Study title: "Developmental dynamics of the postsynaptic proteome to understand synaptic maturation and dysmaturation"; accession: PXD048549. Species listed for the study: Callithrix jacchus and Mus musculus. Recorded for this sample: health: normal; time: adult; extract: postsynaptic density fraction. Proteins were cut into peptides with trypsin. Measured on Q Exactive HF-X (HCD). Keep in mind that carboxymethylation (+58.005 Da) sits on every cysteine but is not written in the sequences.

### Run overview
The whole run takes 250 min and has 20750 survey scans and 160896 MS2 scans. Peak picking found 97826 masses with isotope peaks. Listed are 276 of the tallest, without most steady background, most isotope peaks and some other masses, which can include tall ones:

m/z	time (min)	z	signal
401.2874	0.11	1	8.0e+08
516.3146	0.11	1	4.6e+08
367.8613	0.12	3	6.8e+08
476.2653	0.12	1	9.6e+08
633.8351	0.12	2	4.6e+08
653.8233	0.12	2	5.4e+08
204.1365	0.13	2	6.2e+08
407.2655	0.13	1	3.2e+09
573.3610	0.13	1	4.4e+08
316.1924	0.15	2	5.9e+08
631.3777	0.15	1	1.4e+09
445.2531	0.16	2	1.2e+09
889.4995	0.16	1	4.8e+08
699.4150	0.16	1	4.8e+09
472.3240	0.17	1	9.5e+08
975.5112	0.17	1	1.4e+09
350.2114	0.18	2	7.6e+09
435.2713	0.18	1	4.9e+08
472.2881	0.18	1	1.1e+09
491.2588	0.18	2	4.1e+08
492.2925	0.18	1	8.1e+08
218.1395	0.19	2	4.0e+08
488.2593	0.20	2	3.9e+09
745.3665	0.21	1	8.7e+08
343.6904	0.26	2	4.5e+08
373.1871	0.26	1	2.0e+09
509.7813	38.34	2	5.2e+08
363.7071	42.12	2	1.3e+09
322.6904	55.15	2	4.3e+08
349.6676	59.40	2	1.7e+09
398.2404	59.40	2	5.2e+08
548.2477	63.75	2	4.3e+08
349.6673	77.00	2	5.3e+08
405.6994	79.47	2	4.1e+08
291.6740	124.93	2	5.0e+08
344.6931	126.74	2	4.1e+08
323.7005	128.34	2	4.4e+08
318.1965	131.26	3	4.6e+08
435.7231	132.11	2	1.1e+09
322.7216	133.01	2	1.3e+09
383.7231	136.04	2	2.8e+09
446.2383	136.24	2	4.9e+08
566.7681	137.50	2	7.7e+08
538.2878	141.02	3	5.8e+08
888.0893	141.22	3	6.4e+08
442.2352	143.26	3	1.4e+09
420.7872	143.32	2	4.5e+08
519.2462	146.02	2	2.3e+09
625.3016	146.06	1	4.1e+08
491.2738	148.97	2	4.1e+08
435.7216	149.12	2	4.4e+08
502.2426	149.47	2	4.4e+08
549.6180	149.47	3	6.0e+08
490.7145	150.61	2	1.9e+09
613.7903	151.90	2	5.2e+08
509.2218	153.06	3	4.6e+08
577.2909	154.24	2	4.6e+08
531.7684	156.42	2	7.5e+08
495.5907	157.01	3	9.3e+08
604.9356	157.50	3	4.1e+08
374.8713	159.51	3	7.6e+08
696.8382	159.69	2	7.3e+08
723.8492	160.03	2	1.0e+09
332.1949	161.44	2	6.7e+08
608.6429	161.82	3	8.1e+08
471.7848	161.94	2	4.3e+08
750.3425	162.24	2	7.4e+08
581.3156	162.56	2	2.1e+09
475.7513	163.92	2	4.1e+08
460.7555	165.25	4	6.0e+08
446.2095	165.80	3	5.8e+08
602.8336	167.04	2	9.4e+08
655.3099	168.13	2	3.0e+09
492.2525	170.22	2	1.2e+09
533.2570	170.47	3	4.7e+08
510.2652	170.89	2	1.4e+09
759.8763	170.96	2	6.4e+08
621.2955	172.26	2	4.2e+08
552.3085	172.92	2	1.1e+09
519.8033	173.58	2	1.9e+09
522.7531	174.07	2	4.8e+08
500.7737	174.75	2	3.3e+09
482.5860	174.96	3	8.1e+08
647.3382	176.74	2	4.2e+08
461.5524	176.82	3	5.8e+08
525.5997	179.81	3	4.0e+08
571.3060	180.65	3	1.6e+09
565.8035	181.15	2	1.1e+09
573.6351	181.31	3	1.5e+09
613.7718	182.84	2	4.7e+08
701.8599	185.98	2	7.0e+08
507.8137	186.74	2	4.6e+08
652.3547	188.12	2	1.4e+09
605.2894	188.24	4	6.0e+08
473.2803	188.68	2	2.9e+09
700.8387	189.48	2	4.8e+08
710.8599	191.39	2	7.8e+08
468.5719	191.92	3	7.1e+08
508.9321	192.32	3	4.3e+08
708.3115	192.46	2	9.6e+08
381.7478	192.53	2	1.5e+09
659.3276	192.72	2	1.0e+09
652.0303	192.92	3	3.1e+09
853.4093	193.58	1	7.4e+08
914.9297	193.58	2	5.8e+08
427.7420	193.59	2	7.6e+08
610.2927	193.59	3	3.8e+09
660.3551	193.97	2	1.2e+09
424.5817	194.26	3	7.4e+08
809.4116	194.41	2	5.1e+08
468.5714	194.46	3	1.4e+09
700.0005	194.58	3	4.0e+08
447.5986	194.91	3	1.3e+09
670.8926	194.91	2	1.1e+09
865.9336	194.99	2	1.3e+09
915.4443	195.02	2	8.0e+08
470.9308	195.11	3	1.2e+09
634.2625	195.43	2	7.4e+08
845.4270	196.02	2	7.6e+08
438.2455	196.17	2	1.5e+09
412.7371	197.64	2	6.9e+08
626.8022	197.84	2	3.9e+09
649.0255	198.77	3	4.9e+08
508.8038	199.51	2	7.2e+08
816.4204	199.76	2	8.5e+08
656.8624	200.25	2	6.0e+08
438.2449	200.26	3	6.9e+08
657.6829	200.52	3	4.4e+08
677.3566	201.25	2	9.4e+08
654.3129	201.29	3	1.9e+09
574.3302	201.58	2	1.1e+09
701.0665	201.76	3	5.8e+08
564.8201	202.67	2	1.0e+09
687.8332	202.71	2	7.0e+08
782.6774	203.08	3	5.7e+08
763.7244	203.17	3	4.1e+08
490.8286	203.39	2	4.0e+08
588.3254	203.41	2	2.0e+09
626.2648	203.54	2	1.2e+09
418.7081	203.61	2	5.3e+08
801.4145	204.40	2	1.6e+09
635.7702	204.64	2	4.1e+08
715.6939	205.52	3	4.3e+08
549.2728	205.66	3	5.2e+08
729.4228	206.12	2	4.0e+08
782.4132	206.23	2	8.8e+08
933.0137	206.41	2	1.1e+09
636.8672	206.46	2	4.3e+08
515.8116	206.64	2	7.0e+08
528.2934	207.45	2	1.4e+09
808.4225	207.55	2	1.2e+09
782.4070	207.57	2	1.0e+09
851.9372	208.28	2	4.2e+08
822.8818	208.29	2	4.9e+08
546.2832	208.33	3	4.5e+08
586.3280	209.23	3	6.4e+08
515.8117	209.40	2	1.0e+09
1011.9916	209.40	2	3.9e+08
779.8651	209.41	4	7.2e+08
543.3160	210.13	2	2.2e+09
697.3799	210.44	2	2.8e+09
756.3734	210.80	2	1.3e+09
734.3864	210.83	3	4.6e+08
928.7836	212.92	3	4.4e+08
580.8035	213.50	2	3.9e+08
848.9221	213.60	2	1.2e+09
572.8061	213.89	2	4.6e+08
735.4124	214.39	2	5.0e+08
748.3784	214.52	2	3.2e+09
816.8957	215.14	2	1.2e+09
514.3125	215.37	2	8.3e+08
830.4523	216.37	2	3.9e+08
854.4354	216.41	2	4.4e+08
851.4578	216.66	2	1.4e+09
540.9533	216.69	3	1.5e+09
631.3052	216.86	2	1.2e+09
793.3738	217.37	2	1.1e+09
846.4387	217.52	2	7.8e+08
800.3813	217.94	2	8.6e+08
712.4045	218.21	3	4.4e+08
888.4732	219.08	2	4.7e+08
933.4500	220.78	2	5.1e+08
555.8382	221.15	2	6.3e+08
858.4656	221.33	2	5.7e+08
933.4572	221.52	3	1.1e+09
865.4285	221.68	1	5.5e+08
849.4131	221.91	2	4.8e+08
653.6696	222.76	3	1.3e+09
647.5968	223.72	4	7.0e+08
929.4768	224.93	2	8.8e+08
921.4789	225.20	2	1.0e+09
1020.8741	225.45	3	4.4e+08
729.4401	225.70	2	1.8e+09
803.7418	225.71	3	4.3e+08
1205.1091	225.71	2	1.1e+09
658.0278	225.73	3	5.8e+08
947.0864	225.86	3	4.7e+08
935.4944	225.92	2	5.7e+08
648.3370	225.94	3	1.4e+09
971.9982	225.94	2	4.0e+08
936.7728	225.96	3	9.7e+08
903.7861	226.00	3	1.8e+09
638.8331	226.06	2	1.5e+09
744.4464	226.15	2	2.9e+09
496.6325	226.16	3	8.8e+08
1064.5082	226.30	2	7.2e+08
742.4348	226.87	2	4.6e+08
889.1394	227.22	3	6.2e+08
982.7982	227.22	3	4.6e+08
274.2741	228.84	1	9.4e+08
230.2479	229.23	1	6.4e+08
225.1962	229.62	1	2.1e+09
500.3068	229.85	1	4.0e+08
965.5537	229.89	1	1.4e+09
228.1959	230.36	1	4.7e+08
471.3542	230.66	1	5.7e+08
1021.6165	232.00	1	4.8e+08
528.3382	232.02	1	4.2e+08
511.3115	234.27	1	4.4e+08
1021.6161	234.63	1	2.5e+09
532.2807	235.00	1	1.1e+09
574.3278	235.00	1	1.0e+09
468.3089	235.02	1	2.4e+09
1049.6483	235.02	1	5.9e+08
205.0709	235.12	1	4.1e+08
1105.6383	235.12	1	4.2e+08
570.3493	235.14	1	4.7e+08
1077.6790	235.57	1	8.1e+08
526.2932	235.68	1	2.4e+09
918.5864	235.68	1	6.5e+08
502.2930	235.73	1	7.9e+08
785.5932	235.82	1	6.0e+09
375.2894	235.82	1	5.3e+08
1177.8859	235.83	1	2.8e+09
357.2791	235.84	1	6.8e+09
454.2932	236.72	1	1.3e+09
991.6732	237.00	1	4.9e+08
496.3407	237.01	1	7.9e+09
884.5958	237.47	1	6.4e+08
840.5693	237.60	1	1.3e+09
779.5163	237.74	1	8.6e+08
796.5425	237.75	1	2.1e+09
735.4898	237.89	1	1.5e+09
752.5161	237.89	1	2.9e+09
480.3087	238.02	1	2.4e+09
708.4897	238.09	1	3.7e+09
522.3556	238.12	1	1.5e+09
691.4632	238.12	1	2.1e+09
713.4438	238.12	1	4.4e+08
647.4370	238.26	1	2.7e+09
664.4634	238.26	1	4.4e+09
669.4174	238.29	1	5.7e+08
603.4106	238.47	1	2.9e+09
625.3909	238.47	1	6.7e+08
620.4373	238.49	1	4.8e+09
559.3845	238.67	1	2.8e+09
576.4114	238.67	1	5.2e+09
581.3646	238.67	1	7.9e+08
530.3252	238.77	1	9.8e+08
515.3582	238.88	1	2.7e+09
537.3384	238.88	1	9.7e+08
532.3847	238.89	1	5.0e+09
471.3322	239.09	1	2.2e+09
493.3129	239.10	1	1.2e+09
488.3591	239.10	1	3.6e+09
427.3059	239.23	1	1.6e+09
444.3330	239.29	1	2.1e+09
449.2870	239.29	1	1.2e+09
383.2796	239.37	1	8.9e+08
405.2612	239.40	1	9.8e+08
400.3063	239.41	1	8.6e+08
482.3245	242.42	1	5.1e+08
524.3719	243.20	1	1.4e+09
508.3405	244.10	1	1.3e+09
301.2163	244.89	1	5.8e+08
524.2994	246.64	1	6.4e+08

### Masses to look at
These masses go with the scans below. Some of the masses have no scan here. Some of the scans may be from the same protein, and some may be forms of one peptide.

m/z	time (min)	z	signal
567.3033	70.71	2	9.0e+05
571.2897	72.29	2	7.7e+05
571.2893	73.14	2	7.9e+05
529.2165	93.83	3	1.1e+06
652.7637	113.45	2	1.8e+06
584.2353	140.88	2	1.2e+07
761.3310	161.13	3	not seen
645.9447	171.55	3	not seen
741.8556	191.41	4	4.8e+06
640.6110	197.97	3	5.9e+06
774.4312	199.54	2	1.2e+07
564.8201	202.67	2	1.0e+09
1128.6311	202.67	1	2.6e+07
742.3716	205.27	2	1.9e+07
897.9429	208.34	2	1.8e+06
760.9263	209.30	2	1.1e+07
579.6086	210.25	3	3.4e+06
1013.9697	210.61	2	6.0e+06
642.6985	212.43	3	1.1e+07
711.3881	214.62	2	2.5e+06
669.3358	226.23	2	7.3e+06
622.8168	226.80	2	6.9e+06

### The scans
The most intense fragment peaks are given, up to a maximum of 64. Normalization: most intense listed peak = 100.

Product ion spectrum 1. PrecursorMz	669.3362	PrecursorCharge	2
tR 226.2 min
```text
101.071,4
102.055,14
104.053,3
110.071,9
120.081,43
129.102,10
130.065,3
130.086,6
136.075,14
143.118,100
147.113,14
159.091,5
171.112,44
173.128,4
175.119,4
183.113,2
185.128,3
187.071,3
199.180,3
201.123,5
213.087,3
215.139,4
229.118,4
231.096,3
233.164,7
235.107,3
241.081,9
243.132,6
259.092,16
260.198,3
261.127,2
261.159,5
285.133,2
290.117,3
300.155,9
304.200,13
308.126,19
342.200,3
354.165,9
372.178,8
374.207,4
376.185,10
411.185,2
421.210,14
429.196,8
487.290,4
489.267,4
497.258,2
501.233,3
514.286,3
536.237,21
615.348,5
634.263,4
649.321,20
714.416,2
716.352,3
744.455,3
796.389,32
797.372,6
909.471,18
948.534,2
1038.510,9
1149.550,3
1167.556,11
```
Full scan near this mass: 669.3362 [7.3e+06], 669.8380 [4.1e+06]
Peak assignments:
| m/z | ion |
|---|---|
| 147.11 | y1 |
| 308.13 | y2 |
| 421.21 | y3 |
| 536.24 | y4 |
| 649.32 | y5 |
| 796.39 | y6 |
| 909.47 | y7 |
| 1038.51 | y8 |
| 1167.56 | y9 |
| 171.11 | b2 |
| 300.16 | b3 |
| 429.20 | b4 |
| 129.10 | y1-H2O |
| 130.09 | y1-NH3 |
| 290.12 | y2-H2O |
| 1149.55 | y9-H2O |
| 411.19 | b4-H2O |
| 143.12 | a2 |
| 201.12 | internal-LD-CO |
| 215.14 | internal-IE-CO |
| 229.12 | internal-LD |
| 231.10 | internal-EE-CO |
| 233.16 | internal-LF-CO |
| 241.08 | internal-EE-H2O |
| 243.13 | internal-IE |
| 259.09 | internal-EE |
| 261.16 | internal-LF |
| 342.20 | internal-LDL |
| 354.17 | internal-IEE-H2O |
| 372.18 | internal-IEE |
| 376.19 | internal-FLD |
| 489.27 | internal-LFLD |
| 102.06 | immonium E |
| 120.08 | immonium F |
Assignment: GIEELFLDLCK
Chance of being right: 99%
Source protein: Ras-related protein Rab-21 (RAB21, U3DY75)

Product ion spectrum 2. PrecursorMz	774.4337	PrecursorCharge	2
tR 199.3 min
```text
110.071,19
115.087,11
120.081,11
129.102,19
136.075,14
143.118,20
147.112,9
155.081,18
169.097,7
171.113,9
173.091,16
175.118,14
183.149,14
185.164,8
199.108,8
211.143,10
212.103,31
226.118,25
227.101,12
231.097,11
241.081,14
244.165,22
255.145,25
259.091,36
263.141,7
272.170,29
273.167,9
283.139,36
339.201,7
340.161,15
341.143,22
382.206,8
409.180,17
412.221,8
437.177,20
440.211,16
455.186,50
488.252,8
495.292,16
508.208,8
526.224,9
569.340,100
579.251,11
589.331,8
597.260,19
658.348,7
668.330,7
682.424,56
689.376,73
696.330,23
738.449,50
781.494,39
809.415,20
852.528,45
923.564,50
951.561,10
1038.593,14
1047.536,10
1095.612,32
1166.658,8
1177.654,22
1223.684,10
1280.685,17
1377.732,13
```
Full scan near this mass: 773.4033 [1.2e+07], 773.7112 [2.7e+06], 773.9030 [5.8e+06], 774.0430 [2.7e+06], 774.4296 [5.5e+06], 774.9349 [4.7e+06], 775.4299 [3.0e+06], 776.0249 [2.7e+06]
Peak assignments:
| m/z | ion |
|---|---|
| 175.12 | y1 |
| 272.17 | y2 |
| 569.34 | y5 |
| 682.42 | y6 |
| 781.49 | y7 |
| 852.53 | y8 |
| 923.56 | y9 |
| 1038.59 | y10 |
| 1095.61 | y11 |
| 1166.66 | y12 |
| 1280.69 | y14 |
| 689.38 | y15²⁺ |
| 171.11 | b2 |
| 382.21 | b5 |
| 696.33 | b9 |
| 255.15 | y2-NH3 |
| 143.12 | a2 |
| 668.33 | a9 |
| 155.08 | internal-PG |
| 183.15 | internal-LP-CO |
| 211.14 | internal-LP |
| 212.10 | internal-PGG |
| 283.14 | internal-PGGA |
| 340.16 | internal-PGGAG |
| 455.19 | internal-PGGAGD |
Assignment: AVPGGAGDAAVLPSLPR
Chance of being right: 99%
Source protein: Regulator of microtubule dynamics protein 3 (RMDN3, U3FRS4)

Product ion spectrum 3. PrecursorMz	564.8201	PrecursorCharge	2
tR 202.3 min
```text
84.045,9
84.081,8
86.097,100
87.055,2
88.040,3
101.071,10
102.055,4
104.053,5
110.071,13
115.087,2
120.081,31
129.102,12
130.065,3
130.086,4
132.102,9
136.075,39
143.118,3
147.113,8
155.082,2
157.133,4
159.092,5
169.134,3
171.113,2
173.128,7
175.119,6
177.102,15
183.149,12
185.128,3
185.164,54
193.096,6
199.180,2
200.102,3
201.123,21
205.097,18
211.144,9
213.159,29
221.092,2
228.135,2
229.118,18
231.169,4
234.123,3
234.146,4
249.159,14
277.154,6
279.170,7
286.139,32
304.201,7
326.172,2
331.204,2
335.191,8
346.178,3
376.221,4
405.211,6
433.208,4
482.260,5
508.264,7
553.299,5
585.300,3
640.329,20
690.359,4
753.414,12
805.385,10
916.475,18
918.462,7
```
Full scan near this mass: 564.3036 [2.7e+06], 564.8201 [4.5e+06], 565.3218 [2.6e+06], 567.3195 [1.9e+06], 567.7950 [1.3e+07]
Peak assignments:
| m/z | ion |
|---|---|
| 147.11 | y1 |
| 234.15 | y2 |
| 335.19 | y3 |
| 482.26 | y4 |
| 553.30 | y5 |
| 277.15 | y5²⁺ |
| 640.33 | y6 |
| 753.41 | y7 |
| 916.48 | y8 |
| 213.16 | b2 |
| 376.22 | b3 |
| 129.10 | y1-H2O |
| 130.09 | y1-NH3 |
| 185.16 | a2 |
| 173.13 | internal-LS-CO |
| 201.12 | internal-LS |
| 84.08 | immonium K-NH3 |
| 86.10 | immonium L/I |
| 120.08 | immonium F |
| 136.08 | immonium Y |
Assignment: VLYLSAFTSK
Chance of being right: 99%
Source protein: Thy-1 membrane glycoprotein (THY1, A0A5F4WGV9)

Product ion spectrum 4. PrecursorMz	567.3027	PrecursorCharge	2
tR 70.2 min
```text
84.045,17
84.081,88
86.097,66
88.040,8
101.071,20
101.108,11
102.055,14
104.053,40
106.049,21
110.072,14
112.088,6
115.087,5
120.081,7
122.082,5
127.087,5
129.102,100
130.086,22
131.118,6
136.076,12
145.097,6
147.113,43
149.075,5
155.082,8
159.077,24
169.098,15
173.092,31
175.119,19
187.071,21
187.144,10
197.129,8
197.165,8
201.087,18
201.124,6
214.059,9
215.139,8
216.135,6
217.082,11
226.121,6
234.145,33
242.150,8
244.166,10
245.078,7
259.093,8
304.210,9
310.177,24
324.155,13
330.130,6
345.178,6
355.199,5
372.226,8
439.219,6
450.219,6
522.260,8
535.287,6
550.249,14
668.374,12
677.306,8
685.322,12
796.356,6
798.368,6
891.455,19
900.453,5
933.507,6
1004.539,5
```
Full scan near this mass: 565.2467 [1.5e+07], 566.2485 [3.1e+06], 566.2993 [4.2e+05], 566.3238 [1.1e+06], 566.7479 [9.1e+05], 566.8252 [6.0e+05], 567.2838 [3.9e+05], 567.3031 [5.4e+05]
Peak assignments:
| m/z | ion |
|---|---|
| 147.11 | y1 |
| 234.15 | y2 |
| 535.29 | y5 |
| 933.51 | y8 |
| 201.09 | b2 |
| 330.13 | b3 |
| 900.45 | b8 |
| 129.10 | y1-H2O |
| 130.09 | y1-NH3 |
| 216.14 | y2-H2O |
| 173.09 | a2 |
| 84.05 | immonium E-H2O |
| 84.08 | immonium K-NH3 |
| 86.10 | immonium L/I |
| 101.11 | immonium K |
| 102.06 | immonium E |
| 112.09 | immonium R-NH3 |
| 120.08 | immonium F |
Assignment: AEELRPGFSK
Chance of being right: 75%
Alternatives: another sequence or form (prob. 25%)
Source protein: Regulator of microtubule dynamics protein 3 (RMDN3, U3FRS4), if the peptide is right

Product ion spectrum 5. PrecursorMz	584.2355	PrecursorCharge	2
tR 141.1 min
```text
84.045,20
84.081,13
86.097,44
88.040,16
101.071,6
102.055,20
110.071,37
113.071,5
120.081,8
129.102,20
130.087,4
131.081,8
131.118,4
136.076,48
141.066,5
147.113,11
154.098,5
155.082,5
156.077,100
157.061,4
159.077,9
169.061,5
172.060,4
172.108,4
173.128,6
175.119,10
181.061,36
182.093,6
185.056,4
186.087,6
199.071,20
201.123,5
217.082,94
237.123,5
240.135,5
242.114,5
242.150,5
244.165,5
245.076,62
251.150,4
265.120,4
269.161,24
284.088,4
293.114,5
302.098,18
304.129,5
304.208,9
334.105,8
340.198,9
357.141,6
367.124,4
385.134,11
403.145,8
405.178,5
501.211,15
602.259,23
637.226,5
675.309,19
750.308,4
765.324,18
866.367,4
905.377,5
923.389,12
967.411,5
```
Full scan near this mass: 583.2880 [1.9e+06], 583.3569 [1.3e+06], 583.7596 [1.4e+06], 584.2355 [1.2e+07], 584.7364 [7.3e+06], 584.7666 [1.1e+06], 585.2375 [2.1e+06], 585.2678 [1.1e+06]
Peak assignments:
| m/z | ion |
|---|---|
| 156.08 | y1 |
| 269.16 | y2 |
| 340.20 | y3 |
| 501.21 | y4 |
| 602.26 | y5 |
| 765.32 | y6 |
| 866.37 | y7 |
| 923.39 | y8 |
| 245.08 | b2 |
| 302.10 | b3 |
| 403.15 | b4 |
| 251.15 | y2-H2O |
| 905.38 | y8-H2O |
| 284.09 | b3-H2O |
| 385.13 | b4-H2O |
| 88.04 | a1 |
| 217.08 | a2 |
| 131.08 | internal-GT-CO |
| 141.07 | internal-GT-H2O |
| 159.08 | internal-GT |
| 237.12 | internal-TY-CO |
| 265.12 | internal-TY |
| 334.11 | internal-TCA |
| 84.05 | immonium E-H2O |
| 86.10 | immonium L/I |
| 102.06 | immonium E |
| 110.07 | immonium H |
| 136.08 | immonium Y |
Assignment: DEGTYTCALH
Chance of being right: 99%
Source protein: Thy-1 membrane glycoprotein (THY1, A0A5F4WGV9)

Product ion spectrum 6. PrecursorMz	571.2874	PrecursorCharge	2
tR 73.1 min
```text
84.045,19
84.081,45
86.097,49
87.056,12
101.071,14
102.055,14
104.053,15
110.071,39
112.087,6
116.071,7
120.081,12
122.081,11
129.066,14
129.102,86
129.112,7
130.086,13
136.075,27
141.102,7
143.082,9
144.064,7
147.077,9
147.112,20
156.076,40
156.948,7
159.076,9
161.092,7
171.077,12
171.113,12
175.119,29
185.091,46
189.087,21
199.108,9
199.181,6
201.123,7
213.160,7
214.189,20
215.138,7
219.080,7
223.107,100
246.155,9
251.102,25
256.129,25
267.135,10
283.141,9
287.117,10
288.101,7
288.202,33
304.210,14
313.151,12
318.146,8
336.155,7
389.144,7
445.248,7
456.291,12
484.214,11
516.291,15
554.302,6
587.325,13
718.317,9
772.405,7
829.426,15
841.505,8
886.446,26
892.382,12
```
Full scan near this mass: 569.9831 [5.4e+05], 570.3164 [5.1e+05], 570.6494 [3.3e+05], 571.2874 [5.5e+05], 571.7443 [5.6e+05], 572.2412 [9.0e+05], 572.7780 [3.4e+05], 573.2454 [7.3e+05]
Peak assignments:
| m/z | ion |
|---|---|
| 175.12 | y1 |
| 445.25 | y5 |
| 516.29 | y6 |
| 587.33 | y7 |
| 772.41 | y10 |
| 829.43 | y11 |
| 886.45 | y12 |
| 185.09 | b2 |
| 256.13 | b3 |
| 313.15 | b4 |
| 484.21 | b7 |
| 112.09 | immonium R-NH3 |
| 129.11 | immonium R |
Assignment: [Acetyl]-AAAGGGGAAAAAAGR
Chance of being right: 99%
Source protein: Ras-related protein Rab-21 (RAB21, U3DY75)

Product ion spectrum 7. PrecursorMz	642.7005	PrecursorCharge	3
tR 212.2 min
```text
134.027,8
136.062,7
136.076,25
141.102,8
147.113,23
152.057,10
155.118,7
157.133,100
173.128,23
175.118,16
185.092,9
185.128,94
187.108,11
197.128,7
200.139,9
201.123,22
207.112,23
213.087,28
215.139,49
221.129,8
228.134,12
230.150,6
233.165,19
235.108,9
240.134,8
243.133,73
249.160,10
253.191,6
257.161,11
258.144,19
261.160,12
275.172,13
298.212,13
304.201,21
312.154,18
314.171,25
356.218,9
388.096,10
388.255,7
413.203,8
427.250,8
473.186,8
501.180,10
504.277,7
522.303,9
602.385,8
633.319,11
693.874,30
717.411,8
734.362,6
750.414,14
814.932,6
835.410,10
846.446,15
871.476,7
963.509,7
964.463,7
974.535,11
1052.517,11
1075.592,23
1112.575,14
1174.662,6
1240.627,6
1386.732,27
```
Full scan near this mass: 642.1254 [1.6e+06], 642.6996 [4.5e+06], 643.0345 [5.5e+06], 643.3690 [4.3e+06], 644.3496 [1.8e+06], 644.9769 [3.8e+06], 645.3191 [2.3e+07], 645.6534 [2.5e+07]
Peak assignments:
| m/z | ion |
|---|---|
| 147.11 | y1 |
| 275.17 | y2 |
| 388.26 | y3 |
| 602.39 | y5 |
| 717.41 | y6 |
| 846.45 | y7 |
| 974.54 | y8 |
| 1075.59 | y9 |
| 1174.66 | y10 |
| 1386.73 | y12 |
| 693.87 | y12²⁺ |
| 750.41 | y13²⁺ |
| 814.93 | y14²⁺ |
| 871.48 | y15²⁺ |
| 185.13 | b2 |
| 298.21 | b3 |
| 427.25 | b4 |
| 257.16 | y2-H2O |
| 258.14 | y2-NH3 |
| 157.13 | a2 |
| 173.13 | internal-VT-CO |
| 185.09 | internal-PD-CO |
| 197.13 | internal-LT-H2O |
| 201.12 | internal-VT |
| 213.09 | internal-PD |
| 215.14 | internal-LT |
| 230.15 | internal-TK |
| 243.13 | internal-LE |
| 312.15 | internal-PDV |
| 314.17 | internal-ALE |
| 356.22 | internal-LEL |
| 413.20 | internal-PDVT |
Assignment: LALELPDVTKEDLTLQK
Chance of being right: 99%
Source protein: Regulator of microtubule dynamics protein 3 (RMDN3, U3FRS4)
Likely co-fragmented peptide: KLFIGGLSFETTEESLR/3 at m/z 643.01, with y1 175.12, y4 504.28, y5 633.32, y6 734.36, y7 835.41

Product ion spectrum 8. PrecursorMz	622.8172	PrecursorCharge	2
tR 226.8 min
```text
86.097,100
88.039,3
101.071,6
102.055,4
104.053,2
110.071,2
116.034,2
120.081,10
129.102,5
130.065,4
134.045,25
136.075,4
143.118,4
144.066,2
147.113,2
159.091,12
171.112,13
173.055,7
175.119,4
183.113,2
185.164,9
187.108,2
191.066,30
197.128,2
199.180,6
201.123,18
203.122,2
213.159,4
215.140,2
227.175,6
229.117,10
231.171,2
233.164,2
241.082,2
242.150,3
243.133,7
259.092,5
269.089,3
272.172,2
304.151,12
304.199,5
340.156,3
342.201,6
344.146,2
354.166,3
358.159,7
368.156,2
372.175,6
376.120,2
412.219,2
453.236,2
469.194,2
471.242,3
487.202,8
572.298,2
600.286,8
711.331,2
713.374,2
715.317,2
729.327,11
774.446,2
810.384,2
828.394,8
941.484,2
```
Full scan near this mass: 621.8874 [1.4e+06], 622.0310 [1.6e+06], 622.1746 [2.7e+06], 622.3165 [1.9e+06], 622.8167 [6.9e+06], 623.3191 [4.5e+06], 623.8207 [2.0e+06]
Peak assignments:
| m/z | ion |
|---|---|
| 134.05 | y1 |
| 191.07 | y2 |
| 304.15 | y3 |
| 229.12 | b2 |
| 358.16 | b3 |
| 487.20 | b4 |
| 600.29 | b5 |
| 729.33 | b6 |
| 828.39 | b7 |
| 941.48 | b8 |
| 116.03 | y1-H2O |
| 173.06 | y2-H2O |
| 469.19 | b4-H2O |
| 810.38 | b7-H2O |
| 88.04 | a1 |
| 201.12 | a2 |
| 143.12 | internal-LG-CO |
| 171.11 | internal-LG |
| 185.16 | internal-VI-CO |
| 199.18 | internal-IL-CO |
| 213.16 | internal-VI |
| 215.14 | internal-LE-CO |
| 227.18 | internal-IL |
| 241.08 | internal-EE-H2O |
| 243.13 | internal-LE |
| 259.09 | internal-EE |
| 342.20 | internal-LEV |
| 354.17 | internal-LEE-H2O |
| 372.18 | internal-LEE |
| 471.24 | internal-ELEV |
| 86.10 | immonium L/I |
| 102.06 | immonium E |
Assignment: DLEELEVILGD
Chance of being right: 99%
Source protein: Regulator of microtubule dynamics protein 3 (RMDN3, U3FRS4)

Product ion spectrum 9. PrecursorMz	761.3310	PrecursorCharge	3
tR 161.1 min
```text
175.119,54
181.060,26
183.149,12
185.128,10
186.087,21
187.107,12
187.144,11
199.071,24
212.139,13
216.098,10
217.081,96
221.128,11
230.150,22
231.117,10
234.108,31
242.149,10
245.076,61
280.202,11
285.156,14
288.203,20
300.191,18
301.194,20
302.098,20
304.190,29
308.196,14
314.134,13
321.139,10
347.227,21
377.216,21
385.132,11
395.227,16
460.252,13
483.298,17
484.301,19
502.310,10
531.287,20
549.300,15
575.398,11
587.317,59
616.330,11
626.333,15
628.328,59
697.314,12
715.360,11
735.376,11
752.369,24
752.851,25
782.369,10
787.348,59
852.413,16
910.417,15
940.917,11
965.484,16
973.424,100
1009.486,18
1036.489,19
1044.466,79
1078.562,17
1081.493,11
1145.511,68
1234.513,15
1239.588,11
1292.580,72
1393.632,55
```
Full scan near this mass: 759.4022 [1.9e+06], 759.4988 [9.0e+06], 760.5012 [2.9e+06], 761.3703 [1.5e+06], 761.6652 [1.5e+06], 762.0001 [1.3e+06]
Peak assignments:
| m/z | ion |
|---|---|
| 234.11 | y2 |
| 321.14 | y3 |
| 628.33 | y6 |
| 715.36 | y7 |
| 852.41 | y8 |
| 245.08 | b2 |
| 302.10 | b3 |
| 216.10 | y2-H2O |
| 385.13 | b4-H2O |
| 217.08 | a2 |
| 308.20 | internal-PPI |
| 395.23 | internal-SPPI |
Assignment: DEGTYTCALHHSGHSPPISSQ
Chance of being right: 90%
Source protein: Thy-1 membrane glycoprotein (THY1, A0A5F4WGV9)

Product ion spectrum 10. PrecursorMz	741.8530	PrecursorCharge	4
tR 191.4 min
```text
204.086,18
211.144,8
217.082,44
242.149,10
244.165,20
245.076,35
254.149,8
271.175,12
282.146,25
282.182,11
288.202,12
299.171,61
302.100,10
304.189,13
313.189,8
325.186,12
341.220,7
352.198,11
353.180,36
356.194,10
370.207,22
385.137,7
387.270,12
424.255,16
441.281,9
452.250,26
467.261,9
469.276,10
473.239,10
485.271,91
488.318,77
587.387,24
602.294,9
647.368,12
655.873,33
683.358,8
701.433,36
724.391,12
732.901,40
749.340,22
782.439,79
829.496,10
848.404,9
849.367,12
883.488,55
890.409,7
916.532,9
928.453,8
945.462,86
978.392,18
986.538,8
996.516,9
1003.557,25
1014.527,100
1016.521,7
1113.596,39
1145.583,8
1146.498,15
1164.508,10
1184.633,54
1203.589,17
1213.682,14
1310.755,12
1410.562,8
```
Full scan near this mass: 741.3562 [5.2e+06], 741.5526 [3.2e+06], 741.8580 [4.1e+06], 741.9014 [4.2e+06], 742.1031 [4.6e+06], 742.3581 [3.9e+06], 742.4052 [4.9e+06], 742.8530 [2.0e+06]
Against scan 9, this peptide measures about 682.41 Da heavier. Shared peaks include that scan's b2 and b3. Shifted by that mass: scan 9's y2 to 916.53 (y8 here), y3 to 1003.56 (y9 here), y6 to 1310.76 (y12 here).
Peak assignments:
| m/z | ion |
|---|---|
| 288.20 | y2 |
| 387.27 | y3 |
| 488.32 | y4 |
| 587.39 | y5 |
| 701.43 | y6 |
| 829.50 | y7 |
| 916.53 | y8 |
| 1003.56 | y9 |
| 1213.68 | y11 |
| 1310.76 | y12 |
| 655.87 | y12²⁺ |
| 245.08 | b2 |
| 302.10 | b3 |
| 271.18 | y2-NH3 |
| 986.54 | y9-NH3 |
| 647.37 | y12-NH3²⁺ |
| 385.14 | b4-H2O |
| 217.08 | a2 |
| 282.15 | internal-SPP |
Assignment: DEGTYTCALHHSGHSPPISSQNVTVLR
Chance of being right: 90%
Source protein: Thy-1 membrane glycoprotein (THY1, A0A5F4WGV9)
Likely co-fragmented peptide: QGIAVMTPTVPGSPK/2 at m/z 741.91, with y2 244.17, b3 299.17, b4 370.21, b5 469.28, y5 485.27, y8 782.44, y9 883.49, y10 1014.53, y11 1113.60, y12 1184.63

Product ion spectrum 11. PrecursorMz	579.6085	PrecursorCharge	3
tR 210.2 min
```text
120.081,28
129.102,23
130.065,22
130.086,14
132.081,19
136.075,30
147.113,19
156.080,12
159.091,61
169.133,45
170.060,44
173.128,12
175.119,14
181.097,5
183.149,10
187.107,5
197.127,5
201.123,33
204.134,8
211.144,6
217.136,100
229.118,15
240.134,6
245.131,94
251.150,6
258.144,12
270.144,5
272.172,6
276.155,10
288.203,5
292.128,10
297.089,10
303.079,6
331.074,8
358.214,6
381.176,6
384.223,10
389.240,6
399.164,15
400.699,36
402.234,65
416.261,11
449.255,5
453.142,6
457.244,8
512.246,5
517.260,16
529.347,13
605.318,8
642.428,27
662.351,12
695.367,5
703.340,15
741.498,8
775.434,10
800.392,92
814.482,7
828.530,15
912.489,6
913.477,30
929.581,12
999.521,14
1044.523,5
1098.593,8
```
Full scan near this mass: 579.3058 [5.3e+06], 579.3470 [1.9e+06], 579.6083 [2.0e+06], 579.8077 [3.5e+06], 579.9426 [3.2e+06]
Peak assignments:
| m/z | ion |
|---|---|
| 147.11 | y1 |
| 276.16 | y2 |
| 389.24 | y3 |
| 662.35 | y5 |
| 775.43 | y6 |
| 912.49 | y7 |
| 999.52 | y8 |
| 1098.59 | y9 |
| 695.37 | y11²⁺ |
| 129.10 | y1-H2O |
| 130.09 | y1-NH3 |
| 258.14 | y2-H2O |
| 605.32 | y10-NH3²⁺ |
| 136.08 | immonium Y |
| 159.09 | immonium W |
Assignment: WCYQVSHLSWLEK
Chance of being right: 99%
Source protein: Regulator of microtubule dynamics protein 3 (RMDN3, U3FRS4)
Likely co-fragmented peptide: IMLPWDPTGK/2 at m/z 579.30, with y2 204.13, b2 245.13, b3 358.21, y4 402.23, y5 517.26, y6 703.34, y7 800.39, y8 913.48, y9 1044.52

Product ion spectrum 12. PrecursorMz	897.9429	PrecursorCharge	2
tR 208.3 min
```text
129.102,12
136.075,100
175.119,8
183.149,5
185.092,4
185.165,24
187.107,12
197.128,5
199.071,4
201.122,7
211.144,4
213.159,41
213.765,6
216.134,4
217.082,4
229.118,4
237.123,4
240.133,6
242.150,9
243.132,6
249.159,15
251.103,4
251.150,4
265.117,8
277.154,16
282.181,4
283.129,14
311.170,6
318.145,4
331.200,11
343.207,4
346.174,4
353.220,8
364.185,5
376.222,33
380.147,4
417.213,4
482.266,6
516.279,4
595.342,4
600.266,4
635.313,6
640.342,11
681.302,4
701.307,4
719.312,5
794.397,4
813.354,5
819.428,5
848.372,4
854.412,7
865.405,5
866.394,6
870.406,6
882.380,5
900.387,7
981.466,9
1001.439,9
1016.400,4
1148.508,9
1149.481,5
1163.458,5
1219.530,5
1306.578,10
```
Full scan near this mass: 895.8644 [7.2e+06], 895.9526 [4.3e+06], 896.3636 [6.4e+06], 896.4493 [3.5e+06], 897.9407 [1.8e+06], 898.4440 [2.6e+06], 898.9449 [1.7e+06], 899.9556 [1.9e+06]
Against scan 3, this peptide measures about 666.25 Da heavier. Recurring here: scan 3's b2 and b3. Moved by the same mass: scan 3's y1 to 813.35 (y7 here), y2 to 900.39 (y8 here), y3 to 1001.44 (y9 here), y4 to 1148.51 (y10 here), y6 to 1306.58 (y12 here).
Peak assignments:
| m/z | ion |
|---|---|
| 283.13 | y2 |
| 813.35 | y7 |
| 900.39 | y8 |
| 1001.44 | y9 |
| 1148.51 | y10 |
| 1306.58 | y12 |
| 213.16 | b2 |
| 376.22 | b3 |
| 265.12 | y2-H2O |
| 882.38 | y8-H2O |
| 185.17 | a2 |
| 201.12 | internal-LS |
| 216.13 | internal-SK |
| 249.16 | internal-LY-CO |
| 277.15 | internal-LY |
| 346.17 | internal-YLS-H2O |
| 364.19 | internal-YLS |
| 136.08 | immonium Y |
Assignment: VLYLSAFTSKDEGTYT
Chance of being right: 99%
Source protein: Thy-1 membrane glycoprotein (THY1, A0A5F4WGV9)

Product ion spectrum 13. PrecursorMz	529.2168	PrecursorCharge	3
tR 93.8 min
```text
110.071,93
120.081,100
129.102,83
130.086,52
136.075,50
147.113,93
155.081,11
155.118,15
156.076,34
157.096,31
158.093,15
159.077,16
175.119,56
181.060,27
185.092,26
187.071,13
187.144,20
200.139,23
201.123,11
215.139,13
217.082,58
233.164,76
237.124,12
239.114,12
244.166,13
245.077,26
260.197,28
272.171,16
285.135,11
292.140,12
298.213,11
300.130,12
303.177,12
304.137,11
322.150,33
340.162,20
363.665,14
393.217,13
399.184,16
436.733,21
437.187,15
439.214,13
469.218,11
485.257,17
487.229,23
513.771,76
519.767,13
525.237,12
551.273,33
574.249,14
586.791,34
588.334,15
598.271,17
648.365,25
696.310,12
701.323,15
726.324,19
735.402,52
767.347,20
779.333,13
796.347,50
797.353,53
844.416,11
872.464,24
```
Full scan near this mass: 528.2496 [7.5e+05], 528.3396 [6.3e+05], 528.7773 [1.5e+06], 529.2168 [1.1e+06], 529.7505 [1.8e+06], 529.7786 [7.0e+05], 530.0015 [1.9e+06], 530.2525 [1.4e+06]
Peak assignments:
| m/z | ion |
|---|---|
| 156.08 | y1 |
| 300.13 | y3 |
| 437.19 | y4 |
| 574.25 | y5 |
| 245.08 | b2 |
| 217.08 | a2 |
| 110.07 | immonium H |
| 136.08 | immonium Y |
Assignment: DEGTYTCALHHSGH
Chance of being right: 55%
Alternatives: another sequence or form (prob. 45%)
Source protein: Thy-1 membrane glycoprotein (THY1, A0A5F4WGV9), if the peptide is right

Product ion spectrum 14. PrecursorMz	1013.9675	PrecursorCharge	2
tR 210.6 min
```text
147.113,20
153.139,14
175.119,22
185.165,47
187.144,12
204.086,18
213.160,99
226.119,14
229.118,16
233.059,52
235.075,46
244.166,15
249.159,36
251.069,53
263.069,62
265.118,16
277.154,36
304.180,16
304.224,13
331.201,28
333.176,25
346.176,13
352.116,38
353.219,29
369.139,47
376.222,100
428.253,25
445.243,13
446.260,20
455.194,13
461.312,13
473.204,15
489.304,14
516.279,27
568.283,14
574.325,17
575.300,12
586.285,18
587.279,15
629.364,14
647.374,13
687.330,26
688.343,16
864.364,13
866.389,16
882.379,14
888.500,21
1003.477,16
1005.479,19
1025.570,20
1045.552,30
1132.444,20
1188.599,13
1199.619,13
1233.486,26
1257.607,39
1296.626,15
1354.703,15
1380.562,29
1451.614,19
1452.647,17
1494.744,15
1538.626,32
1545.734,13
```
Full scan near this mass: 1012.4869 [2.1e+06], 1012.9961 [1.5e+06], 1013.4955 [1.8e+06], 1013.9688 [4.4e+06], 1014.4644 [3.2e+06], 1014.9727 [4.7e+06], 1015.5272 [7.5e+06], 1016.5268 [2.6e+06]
Relative to scan 12, this peptide measures about 232.05 Da heavier. Recurring here: that scan's b2 and b3. Moved by the same mass: scan 12's y8 to 1132.44 (y10 here), y9 to 1233.49 (y11 here), y10 to 1380.56 (y12 here), y12 to 1538.63 (y14 here).
Peak assignments:
| m/z | ion |
|---|---|
| 251.07 | y2 |
| 352.12 | y3 |
| 1132.44 | y10 |
| 1233.49 | y11 |
| 1380.56 | y12 |
| 1538.63 | y14 |
| 213.16 | b2 |
| 376.22 | b3 |
| 489.30 | b4 |
| 647.37 | b6 |
| 233.06 | y2-H2O |
| 629.36 | b6-H2O |
| 1494.74 | b14-H2O |
| 185.17 | a2 |
| 461.31 | a4 |
Assignment: VLYLSAFTSKDEGTYTCA
Chance of being right: 99%
Source protein: Thy-1 membrane glycoprotein (THY1, A0A5F4WGV9)

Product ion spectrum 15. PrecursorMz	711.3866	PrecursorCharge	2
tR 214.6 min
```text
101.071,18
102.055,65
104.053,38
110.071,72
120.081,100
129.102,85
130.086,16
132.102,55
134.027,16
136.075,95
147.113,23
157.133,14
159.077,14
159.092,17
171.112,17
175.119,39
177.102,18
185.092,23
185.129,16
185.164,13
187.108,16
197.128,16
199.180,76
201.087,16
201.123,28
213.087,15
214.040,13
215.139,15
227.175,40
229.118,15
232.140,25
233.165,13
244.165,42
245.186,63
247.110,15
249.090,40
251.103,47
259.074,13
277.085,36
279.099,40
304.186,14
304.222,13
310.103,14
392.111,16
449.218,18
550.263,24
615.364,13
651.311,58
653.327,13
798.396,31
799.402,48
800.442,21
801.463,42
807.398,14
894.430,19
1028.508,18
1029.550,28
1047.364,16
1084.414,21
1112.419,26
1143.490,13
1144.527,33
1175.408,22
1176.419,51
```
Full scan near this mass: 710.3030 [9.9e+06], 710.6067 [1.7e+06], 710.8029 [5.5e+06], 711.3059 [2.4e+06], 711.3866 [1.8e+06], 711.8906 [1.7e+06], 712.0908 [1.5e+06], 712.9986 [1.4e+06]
Peak assignments:
| m/z | ion |
|---|---|
| 147.11 | y1 |
| 244.17 | y2 |
| 227.18 | b2 |
| 129.10 | y1-H2O |
| 130.09 | y1-NH3 |
| 199.18 | a2 |
| 102.06 | immonium E |
| 120.08 | immonium F |
| 136.08 | immonium Y |
Assignment: LLANYFEVDIPK
Chance of being right: 25%
Alternatives: another sequence or form (prob. 75%)
Source protein: Protein argonaute-1 (Ago1, Q8CJG1, Mus musculus), if the peptide is right

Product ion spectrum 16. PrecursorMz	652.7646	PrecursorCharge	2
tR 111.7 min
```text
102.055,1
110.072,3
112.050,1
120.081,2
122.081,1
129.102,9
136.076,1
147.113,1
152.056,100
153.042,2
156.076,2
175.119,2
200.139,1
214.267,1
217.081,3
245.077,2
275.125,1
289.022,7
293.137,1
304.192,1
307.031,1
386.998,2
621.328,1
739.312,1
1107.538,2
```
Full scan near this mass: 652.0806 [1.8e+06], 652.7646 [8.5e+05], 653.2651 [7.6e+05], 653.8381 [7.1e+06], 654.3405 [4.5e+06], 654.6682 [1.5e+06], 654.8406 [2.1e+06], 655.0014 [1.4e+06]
Compared with scan 5, the neutral mass is about 137.06 Da heavier. Shared peaks include that scan's b2 and y1. Shifted by that mass: scan 5's y5 to 739.31 (y6 here).
Peak assignments:
| m/z | ion |
|---|---|
| 156.08 | y1 |
| 293.14 | y2 |
| 739.31 | y6 |
| 245.08 | b2 |
| 275.13 | y2-H2O |
| 217.08 | a2 |
| 102.06 | immonium E |
| 110.07 | immonium H |
| 136.08 | immonium Y |
Assignment: DEGTYTCALHH
Chance of being right: 80%
Alternatives: another sequence or form (prob. 20%)
Source protein: Thy-1 membrane glycoprotein (THY1, A0A5F4WGV9), if the peptide is right

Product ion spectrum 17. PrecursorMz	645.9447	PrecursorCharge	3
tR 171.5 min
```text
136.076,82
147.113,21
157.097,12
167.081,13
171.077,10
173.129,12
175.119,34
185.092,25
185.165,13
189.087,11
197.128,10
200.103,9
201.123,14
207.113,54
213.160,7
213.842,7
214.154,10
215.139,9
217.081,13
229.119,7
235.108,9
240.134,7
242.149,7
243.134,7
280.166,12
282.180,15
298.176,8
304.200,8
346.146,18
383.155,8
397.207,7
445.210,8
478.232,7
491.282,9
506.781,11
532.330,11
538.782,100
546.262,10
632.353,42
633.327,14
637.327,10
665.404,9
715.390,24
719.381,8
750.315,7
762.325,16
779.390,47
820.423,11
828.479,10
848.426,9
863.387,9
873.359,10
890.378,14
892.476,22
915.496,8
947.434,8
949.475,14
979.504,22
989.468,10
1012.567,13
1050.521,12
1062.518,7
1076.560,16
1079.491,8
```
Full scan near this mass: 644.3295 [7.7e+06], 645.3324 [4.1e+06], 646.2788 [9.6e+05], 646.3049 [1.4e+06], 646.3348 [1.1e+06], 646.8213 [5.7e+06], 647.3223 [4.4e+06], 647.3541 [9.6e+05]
Peak assignments:
| m/z | ion |
|---|---|
| 147.11 | y1 |
| 491.28 | y4 |
| 719.38 | y6 |
| 848.43 | y7 |
| 949.48 | y8 |
| 235.11 | b2 |
| 207.11 | a2 |
| 136.08 | immonium Y |
Assignment: AYSDM[Oxidation]CELTEEVSEKK
Chance of being right: 90%
Source protein: Regulator of microtubule dynamics protein 3 (RMDN3, U3FRS4)
Likely co-fragmented peptide: TDPSIM[Oxidation]GGMIVR/2 at m/z 646.82, with y1 175.12, b2 217.08, y6 632.35, y7 779.39, y8 892.48, y9 979.50, y10 1076.56

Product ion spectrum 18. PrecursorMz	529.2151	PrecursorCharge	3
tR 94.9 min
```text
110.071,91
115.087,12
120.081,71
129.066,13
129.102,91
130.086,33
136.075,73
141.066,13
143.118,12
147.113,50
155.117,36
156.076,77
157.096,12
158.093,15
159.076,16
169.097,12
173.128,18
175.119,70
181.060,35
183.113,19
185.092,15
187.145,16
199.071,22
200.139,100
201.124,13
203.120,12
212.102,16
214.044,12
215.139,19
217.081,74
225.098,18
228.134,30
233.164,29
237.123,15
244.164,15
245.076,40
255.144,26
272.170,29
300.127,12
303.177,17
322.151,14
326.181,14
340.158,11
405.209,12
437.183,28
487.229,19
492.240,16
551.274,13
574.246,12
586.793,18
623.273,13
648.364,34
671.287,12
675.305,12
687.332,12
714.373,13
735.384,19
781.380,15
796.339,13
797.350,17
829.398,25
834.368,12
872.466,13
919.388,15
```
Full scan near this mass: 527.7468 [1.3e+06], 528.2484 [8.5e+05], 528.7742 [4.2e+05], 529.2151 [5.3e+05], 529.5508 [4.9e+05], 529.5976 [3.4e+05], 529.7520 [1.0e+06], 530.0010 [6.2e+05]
Compared with scan 5, this peptide measures about 418.17 Da heavier. The peaks in common include scan 5's b2 and y1. Shifted by that mass: that scan's y2 to 687.33 (y6 here), y4 to 919.39 (y8 here).
Peak assignments:
| m/z | ion |
|---|---|
| 156.08 | y1 |
| 300.13 | y3 |
| 437.18 | y4 |
| 574.25 | y5 |
| 687.33 | y6 |
| 919.39 | y8 |
| 671.29 | y12²⁺ |
| 245.08 | b2 |
| 217.08 | a2 |
| 110.07 | immonium H |
| 136.08 | immonium Y |
Assignment: DEGTYTCALHHSGH
Chance of being right: 99%
Source protein: Thy-1 membrane glycoprotein (THY1, A0A5F4WGV9)

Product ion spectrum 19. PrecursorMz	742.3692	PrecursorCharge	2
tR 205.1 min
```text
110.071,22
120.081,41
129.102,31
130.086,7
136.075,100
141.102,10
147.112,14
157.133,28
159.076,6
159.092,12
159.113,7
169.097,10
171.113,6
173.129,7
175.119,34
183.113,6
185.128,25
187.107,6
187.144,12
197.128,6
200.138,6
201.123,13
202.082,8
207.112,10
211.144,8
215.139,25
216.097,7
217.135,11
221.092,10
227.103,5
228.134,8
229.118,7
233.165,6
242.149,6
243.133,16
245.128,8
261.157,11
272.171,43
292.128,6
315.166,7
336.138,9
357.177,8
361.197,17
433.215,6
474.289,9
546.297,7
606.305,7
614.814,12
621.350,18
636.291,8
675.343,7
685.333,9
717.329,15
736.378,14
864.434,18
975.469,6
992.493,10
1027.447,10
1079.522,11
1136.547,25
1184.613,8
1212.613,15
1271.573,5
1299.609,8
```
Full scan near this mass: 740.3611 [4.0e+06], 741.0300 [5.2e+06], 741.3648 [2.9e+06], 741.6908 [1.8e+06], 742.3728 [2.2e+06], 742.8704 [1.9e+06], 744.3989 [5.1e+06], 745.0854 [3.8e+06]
Peak assignments:
| m/z | ion |
|---|---|
| 175.12 | y1 |
| 361.20 | y2 |
| 621.35 | y4 |
| 736.38 | y5 |
| 864.43 | y6 |
| 992.49 | y7 |
| 1079.52 | y8 |
| 1136.55 | y9 |
| 1299.61 | y10 |
| 185.13 | b2 |
| 975.47 | y7-NH3 |
| 157.13 | a2 |
| 216.10 | internal-SQ |
| 221.09 | internal-YG |
| 233.17 | internal-FL-CO |
| 261.16 | internal-FL |
| 292.13 | internal-AYG |
| 120.08 | immonium F |
| 136.08 | immonium Y |
| 159.09 | immonium W |
Assignment: LAYGSQQDFLWR
Chance of being right: 99%
Source protein: Regulator of microtubule dynamics protein 3 (RMDN3, U3FRS4)

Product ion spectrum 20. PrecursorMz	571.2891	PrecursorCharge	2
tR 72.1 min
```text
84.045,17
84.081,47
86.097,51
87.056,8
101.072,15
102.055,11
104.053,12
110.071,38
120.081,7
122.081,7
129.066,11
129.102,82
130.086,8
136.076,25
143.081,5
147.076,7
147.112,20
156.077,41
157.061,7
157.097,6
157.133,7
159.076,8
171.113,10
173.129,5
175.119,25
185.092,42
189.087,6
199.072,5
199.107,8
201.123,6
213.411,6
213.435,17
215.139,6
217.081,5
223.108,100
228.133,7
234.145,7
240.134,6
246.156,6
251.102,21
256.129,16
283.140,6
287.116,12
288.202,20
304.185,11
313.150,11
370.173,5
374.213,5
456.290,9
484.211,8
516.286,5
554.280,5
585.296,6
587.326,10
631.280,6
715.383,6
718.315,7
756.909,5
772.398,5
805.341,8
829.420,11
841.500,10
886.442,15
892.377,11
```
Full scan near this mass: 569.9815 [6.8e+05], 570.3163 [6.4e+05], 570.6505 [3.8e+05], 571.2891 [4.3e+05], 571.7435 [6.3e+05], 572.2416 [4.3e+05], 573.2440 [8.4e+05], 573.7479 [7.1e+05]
Same precursor as scan 6. Shared peaks include scan 6's b4, b7, y1, y6, y7, y10, y11 and y12.
Peak assignments:
| m/z | ion |
|---|---|
| 175.12 | y1 |
| 374.21 | y4 |
| 516.29 | y6 |
| 587.33 | y7 |
| 715.38 | y9 |
| 772.40 | y10 |
| 829.42 | y11 |
| 886.44 | y12 |
| 185.09 | b2 |
| 256.13 | b3 |
| 313.15 | b4 |
| 370.17 | b5 |
| 484.21 | b7 |
| 157.10 | a2 |
| 228.13 | a3 |
Assignment: [Acetyl]-AAAGGGGAAAAAAGR
Chance of being right: 99%
Source protein: Ras-related protein Rab-21 (RAB21, U3DY75)

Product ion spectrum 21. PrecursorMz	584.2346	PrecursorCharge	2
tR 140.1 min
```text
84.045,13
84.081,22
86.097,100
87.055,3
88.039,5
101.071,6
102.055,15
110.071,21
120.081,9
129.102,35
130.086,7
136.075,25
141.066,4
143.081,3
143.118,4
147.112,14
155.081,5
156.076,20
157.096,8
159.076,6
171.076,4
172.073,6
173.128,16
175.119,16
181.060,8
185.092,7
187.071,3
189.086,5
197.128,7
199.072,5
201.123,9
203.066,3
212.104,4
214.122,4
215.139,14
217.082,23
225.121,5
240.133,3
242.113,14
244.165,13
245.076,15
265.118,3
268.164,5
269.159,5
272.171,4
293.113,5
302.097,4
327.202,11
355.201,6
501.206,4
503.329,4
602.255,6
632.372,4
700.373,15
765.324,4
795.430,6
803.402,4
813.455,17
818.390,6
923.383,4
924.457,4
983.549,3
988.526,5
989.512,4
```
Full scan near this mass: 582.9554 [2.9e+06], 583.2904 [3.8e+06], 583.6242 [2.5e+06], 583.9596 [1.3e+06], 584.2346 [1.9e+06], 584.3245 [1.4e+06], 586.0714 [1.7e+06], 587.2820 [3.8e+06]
The same precursor as scan 5. The peaks in common include scan 5's b2, b3, y1, y2, y4, y5, y6 and y8.
Peak assignments:
| m/z | ion |
|---|---|
| 156.08 | y1 |
| 269.16 | y2 |
| 501.21 | y4 |
| 602.26 | y5 |
| 765.32 | y6 |
| 923.38 | y8 |
| 245.08 | b2 |
| 302.10 | b3 |
| 88.04 | a1 |
| 217.08 | a2 |
| 84.05 | immonium E-H2O |
| 86.10 | immonium L/I |
| 102.06 | immonium E |
| 110.07 | immonium H |
| 136.08 | immonium Y |
Assignment: DEGTYTCALH
Chance of being right: 90%
Source protein: Thy-1 membrane glycoprotein (THY1, A0A5F4WGV9)

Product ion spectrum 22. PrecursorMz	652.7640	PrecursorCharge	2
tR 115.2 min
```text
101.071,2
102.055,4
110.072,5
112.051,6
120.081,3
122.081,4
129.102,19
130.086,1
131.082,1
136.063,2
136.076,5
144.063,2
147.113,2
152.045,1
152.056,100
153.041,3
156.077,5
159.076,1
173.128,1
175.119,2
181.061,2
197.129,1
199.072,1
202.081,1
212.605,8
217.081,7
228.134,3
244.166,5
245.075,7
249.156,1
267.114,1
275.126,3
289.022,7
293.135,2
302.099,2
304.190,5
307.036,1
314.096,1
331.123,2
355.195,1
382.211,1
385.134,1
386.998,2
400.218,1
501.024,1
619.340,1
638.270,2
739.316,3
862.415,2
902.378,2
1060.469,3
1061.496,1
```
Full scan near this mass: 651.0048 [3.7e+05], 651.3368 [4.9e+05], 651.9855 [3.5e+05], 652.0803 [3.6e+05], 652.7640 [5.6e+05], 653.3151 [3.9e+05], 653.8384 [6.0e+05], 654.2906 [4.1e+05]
Against scan 5, the neutral mass is about 137.06 Da heavier. Recurring here: that scan's b2, b3 and y1. Moved by the same mass: that scan's y4 to 638.27 (y5 here), y5 to 739.32 (y6 here), y6 to 902.38 (y7 here), y8 to 1060.47 (y9 here).
Peak assignments:
| m/z | ion |
|---|---|
| 156.08 | y1 |
| 293.14 | y2 |
| 638.27 | y5 |
| 739.32 | y6 |
| 902.38 | y7 |
| 1060.47 | y9 |
| 245.08 | b2 |
| 302.10 | b3 |
| 275.13 | y2-H2O |
| 385.13 | b4-H2O |
| 217.08 | a2 |
| 102.06 | immonium E |
| 110.07 | immonium H |
| 136.08 | immonium Y |
Assignment: DEGTYTCALHH
Chance of being right: 95%
Source protein: Thy-1 membrane glycoprotein (THY1, A0A5F4WGV9)

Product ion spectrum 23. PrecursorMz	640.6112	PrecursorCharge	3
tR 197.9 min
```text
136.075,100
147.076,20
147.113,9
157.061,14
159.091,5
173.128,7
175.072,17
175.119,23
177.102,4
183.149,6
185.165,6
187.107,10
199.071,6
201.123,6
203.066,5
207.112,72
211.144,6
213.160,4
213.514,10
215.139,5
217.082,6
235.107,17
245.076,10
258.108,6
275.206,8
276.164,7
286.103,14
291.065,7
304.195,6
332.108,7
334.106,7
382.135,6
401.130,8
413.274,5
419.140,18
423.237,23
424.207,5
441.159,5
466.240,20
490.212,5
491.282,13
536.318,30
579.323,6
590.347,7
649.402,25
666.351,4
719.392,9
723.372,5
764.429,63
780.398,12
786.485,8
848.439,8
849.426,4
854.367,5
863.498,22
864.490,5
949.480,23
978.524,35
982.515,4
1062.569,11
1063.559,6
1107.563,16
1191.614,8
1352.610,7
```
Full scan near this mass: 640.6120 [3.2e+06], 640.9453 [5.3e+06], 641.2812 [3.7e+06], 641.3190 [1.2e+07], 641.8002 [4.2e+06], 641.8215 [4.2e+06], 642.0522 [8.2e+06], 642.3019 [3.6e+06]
Compared with scan 17, this peptide measures about 16.00 Da lighter. The peaks in common include scan 17's b2, y1, y4, y6, y7 and y8.
Peak assignments:
| m/z | ion |
|---|---|
| 147.11 | y1 |
| 275.21 | y2 |
| 491.28 | y4 |
| 590.35 | y5 |
| 719.39 | y6 |
| 848.44 | y7 |
| 949.48 | y8 |
| 1062.57 | y9 |
| 1191.61 | y10 |
| 1352.61 | y11 |
| 235.11 | b2 |
| 466.24 | y8-H2O²⁺ |
| 207.11 | a2 |
| 334.11 | internal-SDM |
| 136.08 | immonium Y |
Assignment: AYSDMCELTEEVSEKK
Chance of being right: 99%
Source protein: Regulator of microtubule dynamics protein 3 (RMDN3, U3FRS4)
Likely co-fragmented peptide: SSEDVDIIFTR/2 at m/z 641.32, with b2 175.07, y1 175.12, y2 276.16, b4 419.14, y3 423.24, y4 536.32, y5 649.40, y6 764.43, y7 863.50, y8 978.52, y9 1107.56

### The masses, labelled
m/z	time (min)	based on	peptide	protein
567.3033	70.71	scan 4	AEELRPGFSK (uncertain)	RMDN3, if the peptide is right
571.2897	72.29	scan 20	[Acetyl]-AAAGGGGAAAAAAGR	RAB21
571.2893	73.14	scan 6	[Acetyl]-AAAGGGGAAAAAAGR	RAB21
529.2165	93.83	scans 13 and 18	DEGTYTCALHHSGH	THY1
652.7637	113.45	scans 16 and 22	DEGTYTCALHH	THY1
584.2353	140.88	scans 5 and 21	DEGTYTCALH	THY1
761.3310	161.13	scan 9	DEGTYTCALHHSGHSPPISSQ	THY1
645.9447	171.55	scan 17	AYSDM[Oxidation]CELTEEVSEKK	RMDN3
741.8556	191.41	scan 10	DEGTYTCALHHSGHSPPISSQNVTVLR	THY1
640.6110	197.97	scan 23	AYSDMCELTEEVSEKK	RMDN3
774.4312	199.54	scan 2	AVPGGAGDAAVLPSLPR	RMDN3
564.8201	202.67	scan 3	VLYLSAFTSK	THY1
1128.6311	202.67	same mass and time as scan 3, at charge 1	VLYLSAFTSK	THY1
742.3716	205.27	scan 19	LAYGSQQDFLWR	RMDN3
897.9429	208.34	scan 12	VLYLSAFTSKDEGTYT	THY1
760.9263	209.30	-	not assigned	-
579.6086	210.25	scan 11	WCYQVSHLSWLEK	RMDN3
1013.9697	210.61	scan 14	VLYLSAFTSKDEGTYTCA	THY1
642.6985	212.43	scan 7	LALELPDVTKEDLTLQK	RMDN3
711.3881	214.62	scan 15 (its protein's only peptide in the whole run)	LLANYFEVDIPK (only a guess)	Ago1, if the peptide is right (rests on one peptide)
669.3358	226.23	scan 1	GIEELFLDLCK	RAB21
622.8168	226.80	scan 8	DLEELEVILGD	RMDN3

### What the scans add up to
- Scans 1, 6 and 20: 2 peptides of Ras-related protein Rab-21 (RAB21, U3DY75). These scans cover residues 2-16 and 168-178 of its 225 residues.
- Scans 2, 7, 8, 11, 17, 19 and 23: 6 peptides of Regulator of microtubule dynamics protein 3 (RMDN3, U3FRS4). These scans cover residues 68-84, 269-280, 284-299, 373-385 and 444-471 of its 471 residues. Scan 4 may belong here too.
- Scans 3, 5, 9, 10, 12, 14, 18, 21 and 22: 8 peptides of Thy-1 membrane glycoprotein (THY1, A0A5F4WGV9). These scans cover residues 88-124 of its 165 residues. Scans 13 and 16 may belong here too.